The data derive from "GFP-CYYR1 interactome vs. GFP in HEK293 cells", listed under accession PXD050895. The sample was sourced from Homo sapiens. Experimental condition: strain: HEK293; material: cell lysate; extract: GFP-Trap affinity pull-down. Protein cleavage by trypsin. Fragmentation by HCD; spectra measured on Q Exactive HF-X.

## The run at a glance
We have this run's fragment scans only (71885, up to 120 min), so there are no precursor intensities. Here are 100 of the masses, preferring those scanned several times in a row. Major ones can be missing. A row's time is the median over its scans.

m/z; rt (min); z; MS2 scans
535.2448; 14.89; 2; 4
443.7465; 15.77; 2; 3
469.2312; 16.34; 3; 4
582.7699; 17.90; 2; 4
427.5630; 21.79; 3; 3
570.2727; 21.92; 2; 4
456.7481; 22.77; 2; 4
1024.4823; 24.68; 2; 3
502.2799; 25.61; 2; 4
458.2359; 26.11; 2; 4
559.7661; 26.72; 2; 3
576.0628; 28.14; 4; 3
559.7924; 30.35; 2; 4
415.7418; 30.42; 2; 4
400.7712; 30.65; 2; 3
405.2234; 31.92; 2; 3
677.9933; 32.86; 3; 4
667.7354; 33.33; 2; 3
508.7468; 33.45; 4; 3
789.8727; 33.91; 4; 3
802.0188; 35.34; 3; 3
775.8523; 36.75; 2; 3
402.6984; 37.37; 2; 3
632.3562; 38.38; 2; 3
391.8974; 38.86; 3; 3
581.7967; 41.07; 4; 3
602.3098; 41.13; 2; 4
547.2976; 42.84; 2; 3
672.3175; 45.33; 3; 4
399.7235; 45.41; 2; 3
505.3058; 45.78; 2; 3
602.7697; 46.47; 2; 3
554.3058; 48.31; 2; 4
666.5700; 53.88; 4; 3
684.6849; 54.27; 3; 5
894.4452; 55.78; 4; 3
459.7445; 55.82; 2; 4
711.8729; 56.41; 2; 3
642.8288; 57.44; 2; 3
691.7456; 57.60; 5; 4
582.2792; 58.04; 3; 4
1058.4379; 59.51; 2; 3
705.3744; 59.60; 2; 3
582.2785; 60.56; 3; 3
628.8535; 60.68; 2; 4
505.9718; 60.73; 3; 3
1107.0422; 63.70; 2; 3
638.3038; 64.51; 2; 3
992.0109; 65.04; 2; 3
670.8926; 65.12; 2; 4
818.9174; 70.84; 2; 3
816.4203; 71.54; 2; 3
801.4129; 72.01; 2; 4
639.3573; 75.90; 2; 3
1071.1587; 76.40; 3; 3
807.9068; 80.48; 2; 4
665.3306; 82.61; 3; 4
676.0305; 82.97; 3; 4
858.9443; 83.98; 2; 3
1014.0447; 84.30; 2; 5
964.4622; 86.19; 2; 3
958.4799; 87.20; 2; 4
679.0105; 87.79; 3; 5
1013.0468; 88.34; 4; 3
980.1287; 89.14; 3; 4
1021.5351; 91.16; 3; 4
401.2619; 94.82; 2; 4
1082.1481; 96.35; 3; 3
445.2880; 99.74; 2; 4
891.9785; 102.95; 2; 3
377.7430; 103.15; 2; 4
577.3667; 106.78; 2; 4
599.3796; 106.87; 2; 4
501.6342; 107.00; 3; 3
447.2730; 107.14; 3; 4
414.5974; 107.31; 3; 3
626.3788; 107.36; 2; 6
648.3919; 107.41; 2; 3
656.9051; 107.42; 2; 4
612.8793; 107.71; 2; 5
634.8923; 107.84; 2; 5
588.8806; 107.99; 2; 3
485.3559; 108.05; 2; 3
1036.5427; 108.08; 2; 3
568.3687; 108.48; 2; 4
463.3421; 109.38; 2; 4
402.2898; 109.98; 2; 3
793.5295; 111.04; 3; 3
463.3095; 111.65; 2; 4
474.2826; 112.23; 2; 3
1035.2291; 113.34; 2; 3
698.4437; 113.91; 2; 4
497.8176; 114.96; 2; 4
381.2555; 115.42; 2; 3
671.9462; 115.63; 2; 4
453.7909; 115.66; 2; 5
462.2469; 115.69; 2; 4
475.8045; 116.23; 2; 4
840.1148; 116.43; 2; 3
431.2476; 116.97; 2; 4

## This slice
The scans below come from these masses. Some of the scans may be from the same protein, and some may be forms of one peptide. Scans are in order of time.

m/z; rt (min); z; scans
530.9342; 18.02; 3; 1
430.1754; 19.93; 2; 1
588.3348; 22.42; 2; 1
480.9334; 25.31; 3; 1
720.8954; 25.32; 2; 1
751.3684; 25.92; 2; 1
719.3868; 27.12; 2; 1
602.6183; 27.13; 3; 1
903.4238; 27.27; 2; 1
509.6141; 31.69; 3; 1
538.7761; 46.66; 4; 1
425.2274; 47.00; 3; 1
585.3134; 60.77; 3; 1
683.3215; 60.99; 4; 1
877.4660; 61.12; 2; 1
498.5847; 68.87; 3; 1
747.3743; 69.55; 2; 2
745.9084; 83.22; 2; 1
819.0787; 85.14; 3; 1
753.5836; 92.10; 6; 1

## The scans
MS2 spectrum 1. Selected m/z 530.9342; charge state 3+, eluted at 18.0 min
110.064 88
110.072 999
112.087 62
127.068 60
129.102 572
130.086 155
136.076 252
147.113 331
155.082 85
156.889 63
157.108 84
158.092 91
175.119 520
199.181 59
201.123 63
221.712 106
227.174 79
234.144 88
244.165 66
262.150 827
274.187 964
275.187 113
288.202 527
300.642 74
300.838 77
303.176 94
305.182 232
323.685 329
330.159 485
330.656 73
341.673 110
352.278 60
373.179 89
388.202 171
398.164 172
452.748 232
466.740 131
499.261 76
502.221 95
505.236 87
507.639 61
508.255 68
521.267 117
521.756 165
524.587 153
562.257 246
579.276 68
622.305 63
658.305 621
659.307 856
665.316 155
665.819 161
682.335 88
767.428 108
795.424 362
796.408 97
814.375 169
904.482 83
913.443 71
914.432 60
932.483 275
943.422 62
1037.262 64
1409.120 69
Ions assigned: 110.072 immonium H | 112.087 immonium R-NH3 | 136.076 immonium Y | 155.082 internal PG | 157.108 y1-H2O | 158.092 y1-NH3 | 175.119 y1 | 262.150 y2 | 330.159 y7^2 | 341.673 b5^2 | 398.164 internal PGAGD | 466.740 b7^2 | 505.236 y5 | 562.257 y6 | 659.307 y7 | 665.316 b12^2 | 665.819 b12^2 isotope | 682.335 b5 | 767.428 a6 | 795.424 b6 | 904.482 a7 | 932.483 b7
First choice: RPHQYLHPGAGDSR
Match probability: 99%
Next best: nothing close

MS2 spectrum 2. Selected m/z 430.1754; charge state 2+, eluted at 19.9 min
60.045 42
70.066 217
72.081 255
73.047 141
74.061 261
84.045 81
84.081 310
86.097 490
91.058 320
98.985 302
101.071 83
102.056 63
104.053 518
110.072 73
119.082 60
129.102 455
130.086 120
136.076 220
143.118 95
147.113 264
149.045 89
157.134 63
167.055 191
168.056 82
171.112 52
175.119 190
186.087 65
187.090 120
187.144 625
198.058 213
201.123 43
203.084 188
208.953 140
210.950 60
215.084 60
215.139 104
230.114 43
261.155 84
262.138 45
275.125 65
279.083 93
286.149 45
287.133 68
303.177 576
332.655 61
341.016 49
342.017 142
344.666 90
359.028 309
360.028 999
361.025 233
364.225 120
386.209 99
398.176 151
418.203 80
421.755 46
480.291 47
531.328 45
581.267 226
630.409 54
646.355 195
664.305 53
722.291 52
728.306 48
Ions assigned: 104.053 immonium M | 136.076 immonium Y | 175.119 y1 | 203.084 b2 | 398.176 precursor-CH4SO^2 | 664.305 y6-CH4SO | 728.306 y6
First choice: MAM[Oxidation]DGYR
Match probability: 30%
Next best: nothing close

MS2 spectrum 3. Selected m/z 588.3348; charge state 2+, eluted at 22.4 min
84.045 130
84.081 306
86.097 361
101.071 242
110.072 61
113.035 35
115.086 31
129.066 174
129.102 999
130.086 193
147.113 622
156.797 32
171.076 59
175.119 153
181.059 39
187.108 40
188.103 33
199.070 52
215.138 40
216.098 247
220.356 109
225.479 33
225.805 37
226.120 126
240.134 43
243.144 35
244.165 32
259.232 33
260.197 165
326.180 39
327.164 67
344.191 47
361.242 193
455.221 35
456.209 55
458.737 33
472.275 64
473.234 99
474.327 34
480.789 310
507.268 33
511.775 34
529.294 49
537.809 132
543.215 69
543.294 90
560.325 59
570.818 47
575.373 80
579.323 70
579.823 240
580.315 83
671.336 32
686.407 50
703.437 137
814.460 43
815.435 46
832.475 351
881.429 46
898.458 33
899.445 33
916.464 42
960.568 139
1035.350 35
Ions assigned: none made
First choice: no reliable match

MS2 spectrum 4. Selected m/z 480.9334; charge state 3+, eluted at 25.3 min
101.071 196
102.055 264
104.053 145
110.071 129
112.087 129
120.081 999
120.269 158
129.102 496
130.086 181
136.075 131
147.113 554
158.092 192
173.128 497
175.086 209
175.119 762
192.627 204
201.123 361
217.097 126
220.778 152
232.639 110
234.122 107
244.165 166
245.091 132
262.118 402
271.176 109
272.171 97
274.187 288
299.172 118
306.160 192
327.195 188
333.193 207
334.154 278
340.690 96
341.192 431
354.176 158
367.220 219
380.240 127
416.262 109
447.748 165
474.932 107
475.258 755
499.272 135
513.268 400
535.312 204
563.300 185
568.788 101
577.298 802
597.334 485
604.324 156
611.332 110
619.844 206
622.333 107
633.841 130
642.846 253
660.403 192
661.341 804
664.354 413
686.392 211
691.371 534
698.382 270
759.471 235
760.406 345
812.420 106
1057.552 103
Ions assigned: 101.071 immonium Q | 102.055 immonium E | 104.053 immonium M | 112.087 immonium R-NH3 | 158.092 y1-NH3 | 175.119 y1 | 192.627 b3^2 | 232.639 b4-NH3^2 | 271.176 y2-NH3 | 341.192 b6^2 | 367.220 b3-NH3 | 416.262 y3 | 447.748 b9^2 | 474.932 precursor-H2O^3 | 475.258 precursor-NH3^3 | 513.268 b10^2 | 535.312 b5-NH3 | 568.788 b11-NH3^2 | 577.298 b11^2 | 604.324 y5 | 633.841 b12^2 | 642.846 y12^2 | 661.341 y6 | 664.354 b6-NH3 | 760.406 y7 | 1057.552 y10
First choice: RARPAEVGGMQLR
Match probability: 99%
Next best: nothing close

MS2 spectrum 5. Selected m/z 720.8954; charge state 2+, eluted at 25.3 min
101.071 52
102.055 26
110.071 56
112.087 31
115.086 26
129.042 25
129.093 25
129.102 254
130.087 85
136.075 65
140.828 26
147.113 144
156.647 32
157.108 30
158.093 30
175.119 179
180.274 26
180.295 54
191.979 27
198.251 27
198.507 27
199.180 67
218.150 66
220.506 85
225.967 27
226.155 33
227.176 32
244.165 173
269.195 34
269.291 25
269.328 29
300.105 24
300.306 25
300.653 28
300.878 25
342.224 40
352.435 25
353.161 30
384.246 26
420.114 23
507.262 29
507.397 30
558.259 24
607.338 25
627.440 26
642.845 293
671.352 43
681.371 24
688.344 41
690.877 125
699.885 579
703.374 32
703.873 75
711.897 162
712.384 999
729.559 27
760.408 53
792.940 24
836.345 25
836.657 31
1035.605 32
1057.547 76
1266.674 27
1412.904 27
Same neutral mass as scan 4, in a different charge state and at about the same time. Shared peaks include scan 4's y1, y7, y10 and y12^2.
Ions assigned: 101.071 immonium Q | 102.055 immonium E | 112.087 immonium R-NH3 | 157.108 y1-H2O | 158.093 y1-NH3 | 175.119 y1 | 384.246 b3 | 642.845 y12^2 | 681.371 b6 | 711.897 precursor-H2O^2 | 712.384 precursor-NH3^2 | 760.408 y7 | 1057.547 y10 | 1266.674 b12
First choice: RARPAEVGGMQLR
Match probability: 90%
Next best: nothing close

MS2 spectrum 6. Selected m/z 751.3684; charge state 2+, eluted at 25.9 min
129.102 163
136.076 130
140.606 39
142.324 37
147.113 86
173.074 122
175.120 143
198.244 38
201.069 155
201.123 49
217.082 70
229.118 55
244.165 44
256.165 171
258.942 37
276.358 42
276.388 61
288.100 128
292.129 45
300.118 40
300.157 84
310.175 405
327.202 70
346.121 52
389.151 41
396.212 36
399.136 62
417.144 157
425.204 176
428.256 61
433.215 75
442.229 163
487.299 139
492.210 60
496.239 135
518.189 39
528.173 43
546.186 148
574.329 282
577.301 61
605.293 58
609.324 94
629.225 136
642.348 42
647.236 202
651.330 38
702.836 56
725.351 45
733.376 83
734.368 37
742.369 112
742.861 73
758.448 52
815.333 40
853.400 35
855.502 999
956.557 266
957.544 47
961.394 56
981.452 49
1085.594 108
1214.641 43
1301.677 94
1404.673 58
Ions assigned: 173.074 a2 | 175.120 y1 | 201.069 b2 | 201.123 internal IS | 217.082 internal SE | 288.100 b3 | 389.151 a4 | 399.136 b4-H2O | 417.144 b4 | 428.256 y8^2 | 487.299 y4 | 518.189 a5 | 528.173 b5-H2O | 546.186 b5 | 574.329 y5 | 629.225 b6-H2O | 647.236 b6 | 651.330 y12^2 | 702.836 y13^2 | 742.369 precursor-H2O^2 | 742.861 precursor-NH3^2 | 758.448 y7 | 815.333 b8 | 855.502 y8 | 956.557 y9 | 1085.594 y10 | 1214.641 y11 | 1301.677 y12 | 1404.673 y13
First choice: PCSEETPAISPSKR
Match probability: 99%
Next best: nothing close

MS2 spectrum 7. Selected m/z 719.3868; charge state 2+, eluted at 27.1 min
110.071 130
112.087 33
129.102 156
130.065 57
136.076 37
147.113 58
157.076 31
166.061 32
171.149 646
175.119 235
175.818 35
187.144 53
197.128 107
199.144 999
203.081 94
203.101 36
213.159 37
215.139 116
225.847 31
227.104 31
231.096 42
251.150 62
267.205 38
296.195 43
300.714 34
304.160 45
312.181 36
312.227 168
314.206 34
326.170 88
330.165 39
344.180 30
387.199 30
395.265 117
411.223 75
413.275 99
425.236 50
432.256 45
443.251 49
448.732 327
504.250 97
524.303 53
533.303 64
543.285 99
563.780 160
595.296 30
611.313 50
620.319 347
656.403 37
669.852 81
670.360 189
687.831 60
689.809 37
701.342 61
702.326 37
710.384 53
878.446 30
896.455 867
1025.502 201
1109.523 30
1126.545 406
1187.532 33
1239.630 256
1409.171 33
Ions assigned: 110.071 immonium H | 112.087 immonium R-NH3 | 171.149 a2 | 175.119 y1 | 187.144 internal IT-CO | 197.128 internal IT-H2O | 199.144 b2 | 203.101 internal TE-CO | 213.159 internal VI | 215.139 internal IT | 227.104 internal EP | 231.096 internal TE | 296.195 internal VIT-H2O | 304.160 y2 | 312.227 b3 | 314.206 internal VIT | 326.170 internal ITE-H2O | 344.180 internal ITE | 395.265 b4-H2O | 413.275 b4 | 432.256 y3 | 443.251 internal VITE | 448.732 y7^2 | 504.250 y8-H2O^2 | 524.303 b5-H2O | 533.303 y4 | 563.780 y9^2 | 611.313 y10-H2O^2 | 620.319 y10^2 | 669.852 y11^2 | 670.360 y5 | 710.384 precursor-H2O^2 | 878.446 y7-H2O | 896.455 y7 | 1025.502 y8 | 1109.523 y9-NH3 | 1126.545 y9 | 1239.630 y10
First choice: VVITEPEHTKER
Match probability: 99%
Next best: nothing close

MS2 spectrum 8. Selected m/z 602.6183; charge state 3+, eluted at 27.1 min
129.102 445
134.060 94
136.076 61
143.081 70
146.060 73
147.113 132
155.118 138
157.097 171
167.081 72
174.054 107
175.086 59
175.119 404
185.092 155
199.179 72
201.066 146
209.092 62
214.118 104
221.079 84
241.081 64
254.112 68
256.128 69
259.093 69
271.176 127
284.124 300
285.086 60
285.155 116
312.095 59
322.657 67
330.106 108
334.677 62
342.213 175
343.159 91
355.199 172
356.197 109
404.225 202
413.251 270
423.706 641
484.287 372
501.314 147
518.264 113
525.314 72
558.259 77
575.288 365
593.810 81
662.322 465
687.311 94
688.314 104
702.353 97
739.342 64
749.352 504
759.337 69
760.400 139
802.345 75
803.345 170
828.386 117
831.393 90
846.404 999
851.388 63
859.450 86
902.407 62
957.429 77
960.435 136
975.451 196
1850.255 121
Ions assigned: 143.081 internal AA | 157.097 internal PS-CO | 167.081 internal PS-H2O | 175.119 y1 | 185.092 internal PS | 214.118 internal AAA | 241.081 internal EE-H2O | 259.093 internal EE | 271.176 b3 | 285.155 internal AAAA | 322.657 y7-H2O^2 | 342.213 b4 | 404.225 y4 | 413.251 b5 | 423.706 y9^2 | 484.287 b6 | 518.264 y5 | 558.259 y6-NH3 | 575.288 y6 | 662.322 y7 | 702.353 b7 | 749.352 y8 | 759.337 y15-H2O^2 | 828.386 y9-H2O | 831.393 b8 | 846.404 y9 | 957.429 y10-H2O | 960.435 b9 | 975.451 y10
First choice: KAAAAAW[Dioxidation]EEPSSGNGTAR
Match probability: 90%
Next best: nothing close

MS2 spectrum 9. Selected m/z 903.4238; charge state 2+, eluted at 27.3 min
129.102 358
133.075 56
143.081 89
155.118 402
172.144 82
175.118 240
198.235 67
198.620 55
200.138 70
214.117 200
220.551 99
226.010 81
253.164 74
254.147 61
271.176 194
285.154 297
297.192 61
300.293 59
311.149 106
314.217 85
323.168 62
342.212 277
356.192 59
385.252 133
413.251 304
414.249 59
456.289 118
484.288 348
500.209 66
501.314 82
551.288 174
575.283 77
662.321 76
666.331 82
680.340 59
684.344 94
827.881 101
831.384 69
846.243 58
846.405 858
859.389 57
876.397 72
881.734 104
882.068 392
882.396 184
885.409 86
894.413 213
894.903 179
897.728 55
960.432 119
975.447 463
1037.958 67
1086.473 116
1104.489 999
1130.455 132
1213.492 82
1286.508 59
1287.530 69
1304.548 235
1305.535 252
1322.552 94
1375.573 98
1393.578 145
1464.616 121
The same neutral mass as scan 8, at another charge and at about the same time. Recurring here: scan 8's b6, b8, b9, y1, y6, y7, y9 and y10.
Ions assigned: 143.081 internal AA | 172.144 a2 | 175.118 y1 | 200.138 b2 | 214.117 internal AAA | 253.164 b3-H2O | 254.147 b3-NH3 | 271.176 b3 | 285.154 internal AAAA | 314.217 a4 | 342.212 b4 | 385.252 a5 | 413.251 b5 | 456.289 a6 | 484.288 b6 | 500.209 internal PSSGNG | 575.283 y6 | 662.321 y7 | 684.344 b7-H2O | 831.384 b8 | 846.405 y9 | 894.413 precursor-H2O^2 | 894.903 precursor-NH3^2 | 960.432 b9 | 975.447 y10 | 1086.473 y11-H2O | 1104.489 y11 | 1304.548 y12-H2O | 1305.535 y12-NH3 | 1322.552 y12 | 1375.573 y13-H2O | 1393.578 y13 | 1464.616 y14
First choice: KAAAAAW[Dioxidation]EEPSSGNGTAR
Match probability: 90%
Next best: nothing close

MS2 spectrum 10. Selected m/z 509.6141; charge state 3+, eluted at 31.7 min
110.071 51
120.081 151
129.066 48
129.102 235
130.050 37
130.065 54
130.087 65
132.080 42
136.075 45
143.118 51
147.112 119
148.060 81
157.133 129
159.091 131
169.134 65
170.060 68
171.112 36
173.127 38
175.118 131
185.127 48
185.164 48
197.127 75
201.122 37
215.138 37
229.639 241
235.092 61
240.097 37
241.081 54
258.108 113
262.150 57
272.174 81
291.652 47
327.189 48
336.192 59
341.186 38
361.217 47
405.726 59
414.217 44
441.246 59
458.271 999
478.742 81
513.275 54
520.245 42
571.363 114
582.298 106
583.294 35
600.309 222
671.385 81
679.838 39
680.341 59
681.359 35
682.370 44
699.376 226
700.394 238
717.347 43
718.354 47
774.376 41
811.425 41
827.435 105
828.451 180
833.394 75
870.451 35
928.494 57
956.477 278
Ions assigned: 110.071 immonium H | 175.118 y1 | 229.639 b4^2 | 414.217 y7^2 | 441.246 b4-NH3 | 458.271 b4 | 478.742 y8^2 | 700.394 b6 | 827.435 y7 | 956.477 y8
First choice: SKNKLEVTVESHR
Match probability: 90%
Next best: nothing close

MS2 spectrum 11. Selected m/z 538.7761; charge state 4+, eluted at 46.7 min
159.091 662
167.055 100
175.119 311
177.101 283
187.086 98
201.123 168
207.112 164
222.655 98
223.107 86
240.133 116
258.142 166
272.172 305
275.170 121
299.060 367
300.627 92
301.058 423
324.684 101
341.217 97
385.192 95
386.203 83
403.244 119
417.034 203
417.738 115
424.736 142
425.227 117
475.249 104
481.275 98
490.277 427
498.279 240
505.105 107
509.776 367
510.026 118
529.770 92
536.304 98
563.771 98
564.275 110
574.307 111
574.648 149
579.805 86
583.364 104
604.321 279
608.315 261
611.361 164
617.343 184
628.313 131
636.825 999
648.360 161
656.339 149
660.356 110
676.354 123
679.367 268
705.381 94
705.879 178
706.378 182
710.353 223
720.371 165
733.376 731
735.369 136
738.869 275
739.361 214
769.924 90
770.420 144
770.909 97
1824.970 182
Ions assigned: 159.091 immonium W | 258.142 y2-NH3 | 275.170 y2 | 386.203 y3-H2O | 403.244 b3 | 475.249 y4 | 490.277 b4 | 498.279 y9^2 | 579.805 y10^2 | 608.315 y11^2 | 628.313 y12-NH3^2 | 636.825 y12^2 | 648.360 a5 | 676.354 b5 | 705.381 a6 | 710.353 y13^2 | 733.376 b6 | 738.869 y14^2
First choice: RVFSWGFGGYGRLGHAEQK
Match probability: 99%
Next best: nothing close

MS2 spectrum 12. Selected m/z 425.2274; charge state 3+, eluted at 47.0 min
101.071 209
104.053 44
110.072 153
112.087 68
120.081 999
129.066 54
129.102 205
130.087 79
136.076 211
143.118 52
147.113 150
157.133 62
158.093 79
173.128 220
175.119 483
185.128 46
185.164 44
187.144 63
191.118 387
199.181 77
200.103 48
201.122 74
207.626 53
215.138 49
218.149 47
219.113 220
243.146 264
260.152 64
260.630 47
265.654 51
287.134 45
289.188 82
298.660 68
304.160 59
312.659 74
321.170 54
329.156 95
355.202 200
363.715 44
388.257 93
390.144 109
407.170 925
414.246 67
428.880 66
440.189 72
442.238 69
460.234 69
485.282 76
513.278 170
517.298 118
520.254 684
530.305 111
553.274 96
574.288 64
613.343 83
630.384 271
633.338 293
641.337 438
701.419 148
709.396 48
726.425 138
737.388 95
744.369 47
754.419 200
Ions assigned: 101.071 immonium Q | 112.087 immonium R-NH3 | 157.133 internal IA-CO | 158.093 y1-NH3 | 175.119 y1 | 185.128 internal IA | 200.103 internal AQ | 260.630 y4^2 | 287.134 y2-NH3 | 304.160 y2 | 312.659 b6-NH3^2 | 321.170 b6^2 | 329.156 b3 | 390.144 y3-NH3 | 407.170 y3 | 414.246 a4 | 442.238 b4 | 485.282 a5 | 513.278 b5 | 520.254 y4 | 613.343 a6 | 633.338 y5 | 641.337 b6 | 726.425 a7 | 737.388 b7-NH3 | 744.369 y6-NH3 | 754.419 b7
First choice: GDRIAQLICER
Match probability: 99%
Next best: nothing close

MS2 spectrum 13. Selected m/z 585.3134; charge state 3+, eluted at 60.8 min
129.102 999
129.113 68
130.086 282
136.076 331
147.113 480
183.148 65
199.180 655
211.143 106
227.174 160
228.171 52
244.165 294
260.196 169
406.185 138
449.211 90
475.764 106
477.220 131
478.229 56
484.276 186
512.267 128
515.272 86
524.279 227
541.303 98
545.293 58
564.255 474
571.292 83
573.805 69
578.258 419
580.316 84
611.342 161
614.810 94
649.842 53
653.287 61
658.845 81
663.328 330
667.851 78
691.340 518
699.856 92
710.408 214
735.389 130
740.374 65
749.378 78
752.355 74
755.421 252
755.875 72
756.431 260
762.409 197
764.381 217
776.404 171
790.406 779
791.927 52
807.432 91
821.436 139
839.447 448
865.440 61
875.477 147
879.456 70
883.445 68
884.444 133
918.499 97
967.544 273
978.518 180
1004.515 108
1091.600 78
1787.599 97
Ions assigned: 129.113 immonium R | 199.180 a2 | 227.174 b2 | 406.185 y4 | 477.220 y5 | 564.255 y6 | 571.292 y11^2 | 614.810 y12^2 | 663.328 y7 | 691.340 y14-NH3^2 | 699.856 y14^2 | 755.875 y15-NH3^2 | 764.381 y15^2 | 776.404 y8 | 790.406 b16^2 | 875.477 y9 | 879.456 b8 | 978.518 b9 | 1004.515 y10 | 1091.600 b10
First choice: LIEGLSHEVIVSAACGR
Match probability: 99%
Next best: nothing close

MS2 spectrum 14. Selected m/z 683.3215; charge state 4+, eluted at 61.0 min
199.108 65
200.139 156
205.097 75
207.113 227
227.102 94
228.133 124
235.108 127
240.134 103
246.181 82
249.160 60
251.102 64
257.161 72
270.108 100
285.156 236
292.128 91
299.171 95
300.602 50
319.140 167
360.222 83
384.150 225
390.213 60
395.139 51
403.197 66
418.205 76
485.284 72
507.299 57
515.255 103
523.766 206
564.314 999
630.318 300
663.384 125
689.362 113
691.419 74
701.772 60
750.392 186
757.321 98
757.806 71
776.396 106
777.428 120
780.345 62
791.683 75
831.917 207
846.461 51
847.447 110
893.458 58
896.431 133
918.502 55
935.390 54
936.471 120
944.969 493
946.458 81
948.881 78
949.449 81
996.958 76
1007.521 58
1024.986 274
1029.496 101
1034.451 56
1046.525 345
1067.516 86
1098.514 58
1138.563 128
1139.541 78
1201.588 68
Ions assigned: 257.161 a3 | 285.156 b3 | 292.128 internal SFG | 299.171 internal GQL | 395.139 internal SFGC | 630.318 y17^3 | 691.419 y6 | 750.392 y14^2 | 831.917 y15^2 | 896.431 y16^2 | 936.471 y17-NH3^2 | 944.969 y17^2 | 1007.521 y9 | 1024.986 y19^2 | 1098.514 y20^2 | 1201.588 y11
First choice: GNLYSFGCPEYGQLGHNSDGKFIAR
Match probability: 90%
Next best: nothing close

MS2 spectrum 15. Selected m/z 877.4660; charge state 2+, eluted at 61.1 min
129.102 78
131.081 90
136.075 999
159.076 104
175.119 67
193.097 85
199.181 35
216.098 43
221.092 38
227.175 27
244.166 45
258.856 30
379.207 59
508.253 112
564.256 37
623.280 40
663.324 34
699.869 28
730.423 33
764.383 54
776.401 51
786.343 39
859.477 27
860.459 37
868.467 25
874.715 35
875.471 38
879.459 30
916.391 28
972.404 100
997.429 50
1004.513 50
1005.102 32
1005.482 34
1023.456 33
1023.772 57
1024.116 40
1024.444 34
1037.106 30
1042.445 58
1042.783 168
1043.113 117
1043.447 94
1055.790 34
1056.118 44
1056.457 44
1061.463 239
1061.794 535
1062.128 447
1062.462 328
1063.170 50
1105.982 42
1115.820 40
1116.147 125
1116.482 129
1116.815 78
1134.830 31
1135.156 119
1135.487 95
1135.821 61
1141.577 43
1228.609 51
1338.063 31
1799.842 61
Same neutral mass as scan 13, in a different charge state and at about the same time. Recurring here: that scan's b8, y6, y7, y8, y9, y10, y14^2 and y15^2.
Ions assigned: 175.119 y1 | 199.181 a2 | 227.175 b2 | 564.256 y6 | 663.324 y7 | 699.869 y14^2 | 764.383 y15^2 | 776.401 y8 | 868.467 precursor-H2O^2 | 875.471 y9 | 879.459 b8 | 1004.513 y10 | 1141.577 y11 | 1228.609 y12
First choice: LIEGLSHEVIVSAACGR
Match probability: 90%
Next best: nothing close
Further peaks fit a co-eluting peptide: TGYGGGFNERENVEYIEREESDGEYDEFGR/4 at m/z 876.63, with 159.076 b2 | 379.207 y3 | 508.253 y4 | 623.280 y5 | 786.343 y6 | 972.404 y8

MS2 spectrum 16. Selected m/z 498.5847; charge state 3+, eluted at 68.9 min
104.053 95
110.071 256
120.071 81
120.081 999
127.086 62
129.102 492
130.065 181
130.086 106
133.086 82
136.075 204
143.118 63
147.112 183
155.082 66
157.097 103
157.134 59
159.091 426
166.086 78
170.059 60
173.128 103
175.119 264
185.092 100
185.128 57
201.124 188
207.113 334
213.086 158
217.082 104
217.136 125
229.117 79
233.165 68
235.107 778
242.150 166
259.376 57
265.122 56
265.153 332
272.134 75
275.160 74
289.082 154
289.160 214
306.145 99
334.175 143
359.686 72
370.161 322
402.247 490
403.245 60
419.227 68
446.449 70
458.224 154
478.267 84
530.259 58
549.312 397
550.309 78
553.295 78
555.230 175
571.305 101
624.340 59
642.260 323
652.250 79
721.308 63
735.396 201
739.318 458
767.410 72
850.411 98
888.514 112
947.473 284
Ions assigned: 136.075 immonium Y | 175.119 y1 | 217.082 b2 | 370.161 y7^2 | 458.224 b4 | 553.295 b5-H2O | 555.230 y5 | 571.305 b5 | 624.340 b6-H2O | 642.260 y6 | 721.308 y7-H2O | 739.318 y7
First choice: TDIQIALPSGCYGR
Match probability: 99%
Next best: nothing close

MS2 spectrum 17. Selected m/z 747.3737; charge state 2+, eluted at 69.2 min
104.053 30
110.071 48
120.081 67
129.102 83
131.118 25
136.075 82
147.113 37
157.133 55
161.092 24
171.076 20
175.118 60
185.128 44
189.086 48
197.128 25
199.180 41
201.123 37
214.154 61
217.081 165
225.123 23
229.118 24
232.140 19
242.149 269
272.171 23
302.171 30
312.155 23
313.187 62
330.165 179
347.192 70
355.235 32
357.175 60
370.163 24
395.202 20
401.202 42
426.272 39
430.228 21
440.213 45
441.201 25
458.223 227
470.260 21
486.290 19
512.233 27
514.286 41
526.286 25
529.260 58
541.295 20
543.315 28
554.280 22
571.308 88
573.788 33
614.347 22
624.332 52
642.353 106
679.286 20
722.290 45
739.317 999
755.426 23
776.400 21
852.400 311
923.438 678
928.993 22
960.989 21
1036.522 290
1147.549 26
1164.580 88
Same neutral mass as scan 16, at another charge and at about the same time. The peaks in common include scan 16's b2, b4, b5, y1, y7 and y7^2.
Ions assigned: 136.075 immonium Y | 157.133 internal IA-CO | 175.118 y1 | 185.128 internal IA | 189.086 a2 | 201.123 internal DI-CO | 214.154 internal IQ-CO | 217.081 b2 | 229.118 internal DI | 232.140 y2 | 242.149 internal IQ | 302.171 a3 | 312.155 b3-H2O | 313.187 internal QIA | 330.165 b3 | 355.235 internal IQI | 357.175 internal DIQ | 370.163 y7^2 | 395.202 y3 | 426.272 internal IQIA | 430.228 a4 | 440.213 b4-H2O | 441.201 b4-NH3 | 458.223 b4 | 470.260 internal DIQI | 543.315 a5 | 554.280 b5-NH3 | 571.308 b5 | 573.788 y11-H2O^2 | 624.332 b6-H2O | 722.290 y7-NH3 | 739.317 y7 | 755.426 b7 | 852.400 y8 | 923.438 y9 | 1036.522 y10 | 1147.549 y11-NH3 | 1164.580 y11
First choice: TDIQIALPSGCYGR
Match probability: 99%
Next best: nothing close

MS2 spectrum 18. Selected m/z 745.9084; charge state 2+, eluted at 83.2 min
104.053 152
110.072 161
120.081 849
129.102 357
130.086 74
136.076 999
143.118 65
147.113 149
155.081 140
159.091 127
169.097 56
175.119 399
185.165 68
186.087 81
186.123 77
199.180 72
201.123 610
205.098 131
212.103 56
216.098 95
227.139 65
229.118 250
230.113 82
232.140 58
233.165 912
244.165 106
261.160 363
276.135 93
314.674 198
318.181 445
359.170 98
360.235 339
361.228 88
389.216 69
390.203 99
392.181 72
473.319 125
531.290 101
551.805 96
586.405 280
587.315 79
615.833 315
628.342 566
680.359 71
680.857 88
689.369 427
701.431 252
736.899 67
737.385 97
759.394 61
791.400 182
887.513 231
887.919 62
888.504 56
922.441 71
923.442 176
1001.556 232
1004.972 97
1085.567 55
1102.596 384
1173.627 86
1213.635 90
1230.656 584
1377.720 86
Ions assigned: 120.081 immonium F | 129.102 y1-H2O | 130.086 y1-NH3 | 147.113 y1 | 159.091 immonium W | 201.123 internal DL-CO | 205.098 internal FG | 212.103 internal GAT-H2O | 216.098 internal TN | 229.118 internal DL | 230.113 internal GAT | 233.165 a2 | 261.160 b2 | 276.135 internal FGA | 318.181 b3 | 360.235 y3 | 389.216 b4 | 473.319 y4 | 551.805 y9^2 | 586.405 y5 | 587.315 y10^2 | 615.833 y11^2 | 680.359 y12-H2O^2 | 680.857 y12-NH3^2 | 689.369 y12^2 | 701.431 y6 | 736.899 precursor-H2O^2 | 737.385 precursor-NH3^2 | 887.513 y7 | 1001.556 y8 | 1085.567 y9-NH3 | 1102.596 y9 | 1173.627 y10 | 1213.635 y11-NH3 | 1230.656 y11 | 1377.720 y12
First choice: IFGATNWDLIGRK
Match probability: 99%
Next best: nothing close

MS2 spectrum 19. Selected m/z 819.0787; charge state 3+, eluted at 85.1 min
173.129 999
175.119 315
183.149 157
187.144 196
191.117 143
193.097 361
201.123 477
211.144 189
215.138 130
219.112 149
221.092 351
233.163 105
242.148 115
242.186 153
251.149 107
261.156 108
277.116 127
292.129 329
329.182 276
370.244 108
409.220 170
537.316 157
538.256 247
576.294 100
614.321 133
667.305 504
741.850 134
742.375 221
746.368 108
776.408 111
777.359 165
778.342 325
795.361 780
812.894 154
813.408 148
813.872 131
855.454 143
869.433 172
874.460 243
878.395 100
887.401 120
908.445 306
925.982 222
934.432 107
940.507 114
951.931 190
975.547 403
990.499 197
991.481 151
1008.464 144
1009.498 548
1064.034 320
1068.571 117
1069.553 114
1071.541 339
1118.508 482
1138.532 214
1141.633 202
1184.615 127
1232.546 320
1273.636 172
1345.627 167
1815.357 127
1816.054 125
Ions assigned: 173.129 a2 | 175.119 y1 | 201.123 b2 | 329.182 b3 | 741.850 y12^2 | 777.359 y13^2 | 812.894 y14^2 | 813.408 precursor-NH3^3 | 869.433 b16^2 | 925.982 y16^2 | 934.432 y7 | 990.499 y17^2 | 1064.034 y18^2 | 1118.508 y9 | 1184.615 y20^2 | 1232.546 y10 | 1345.627 y11
First choice: SLQFELIAAHLNPSDTEEWVR
Match probability: 99%
Next best: nothing close

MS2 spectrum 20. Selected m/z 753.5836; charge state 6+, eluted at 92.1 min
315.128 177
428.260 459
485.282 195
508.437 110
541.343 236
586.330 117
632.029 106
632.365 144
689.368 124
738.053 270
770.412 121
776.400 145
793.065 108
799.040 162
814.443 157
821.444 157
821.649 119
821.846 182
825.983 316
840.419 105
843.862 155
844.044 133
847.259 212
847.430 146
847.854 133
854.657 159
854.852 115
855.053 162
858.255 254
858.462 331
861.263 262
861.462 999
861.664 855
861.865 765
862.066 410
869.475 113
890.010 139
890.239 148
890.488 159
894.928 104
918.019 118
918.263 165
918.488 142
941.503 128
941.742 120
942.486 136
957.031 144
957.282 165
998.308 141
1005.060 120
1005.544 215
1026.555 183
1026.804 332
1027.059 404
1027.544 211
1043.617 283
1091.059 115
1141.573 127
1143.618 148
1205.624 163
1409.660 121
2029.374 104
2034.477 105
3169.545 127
Ions assigned: none made
First choice: no reliable match

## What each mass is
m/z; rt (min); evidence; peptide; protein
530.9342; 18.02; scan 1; RPHQYLHPGAGDSR; SLITRK5
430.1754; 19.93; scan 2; MAM[Oxidation]DGYR (only a guess); GTF3C3, if the peptide is right
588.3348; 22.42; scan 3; unassigned; -
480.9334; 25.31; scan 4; RARPAEVGGMQLR; DUT
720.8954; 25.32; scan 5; RARPAEVGGMQLR; DUT
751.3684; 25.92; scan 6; PCSEETPAISPSKR; a variant or close relative of DUT
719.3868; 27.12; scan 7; VVITEPEHTKER; RCC2
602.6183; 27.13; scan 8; KAAAAAW[Dioxidation]EEPSSGNGTAR; RCC2
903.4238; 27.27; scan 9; KAAAAAW[Dioxidation]EEPSSGNGTAR; RCC2
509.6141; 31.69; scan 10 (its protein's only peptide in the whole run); SKNKLEVTVESHR; GDF2 (rests on one peptide)
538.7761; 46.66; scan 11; RVFSWGFGGYGRLGHAEQK; RCC2
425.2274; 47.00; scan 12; GDRIAQLICER; DUT
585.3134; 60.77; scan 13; LIEGLSHEVIVSAACGR; RCC2
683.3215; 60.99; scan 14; GNLYSFGCPEYGQLGHNSDGKFIAR; RCC2
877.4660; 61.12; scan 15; LIEGLSHEVIVSAACGR; RCC2
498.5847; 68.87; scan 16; TDIQIALPSGCYGR; DUT
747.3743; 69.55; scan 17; TDIQIALPSGCYGR; DUT
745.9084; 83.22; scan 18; IFGATNWDLIGRK; RCC2
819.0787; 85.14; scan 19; SLQFELIAAHLNPSDTEEWVR; GTF3C3
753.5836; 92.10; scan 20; unassigned; -

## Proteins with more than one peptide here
- Scans 4, 5, 6, 12, 16 and 17: 4 peptides of Deoxyuridine 5'-triphosphate nucleotidohydrolase, mitochondrial (DUT, P33316) or of its close relatives.
- Scans 7, 8, 9, 11, 13, 14, 15 and 18: 6 peptides of Protein RCC2 (RCC2, Q9P258). These scans cover residues 5-22, 83-94, 108-120, 195-211, 273-297 and 350-368 of its 522 residues.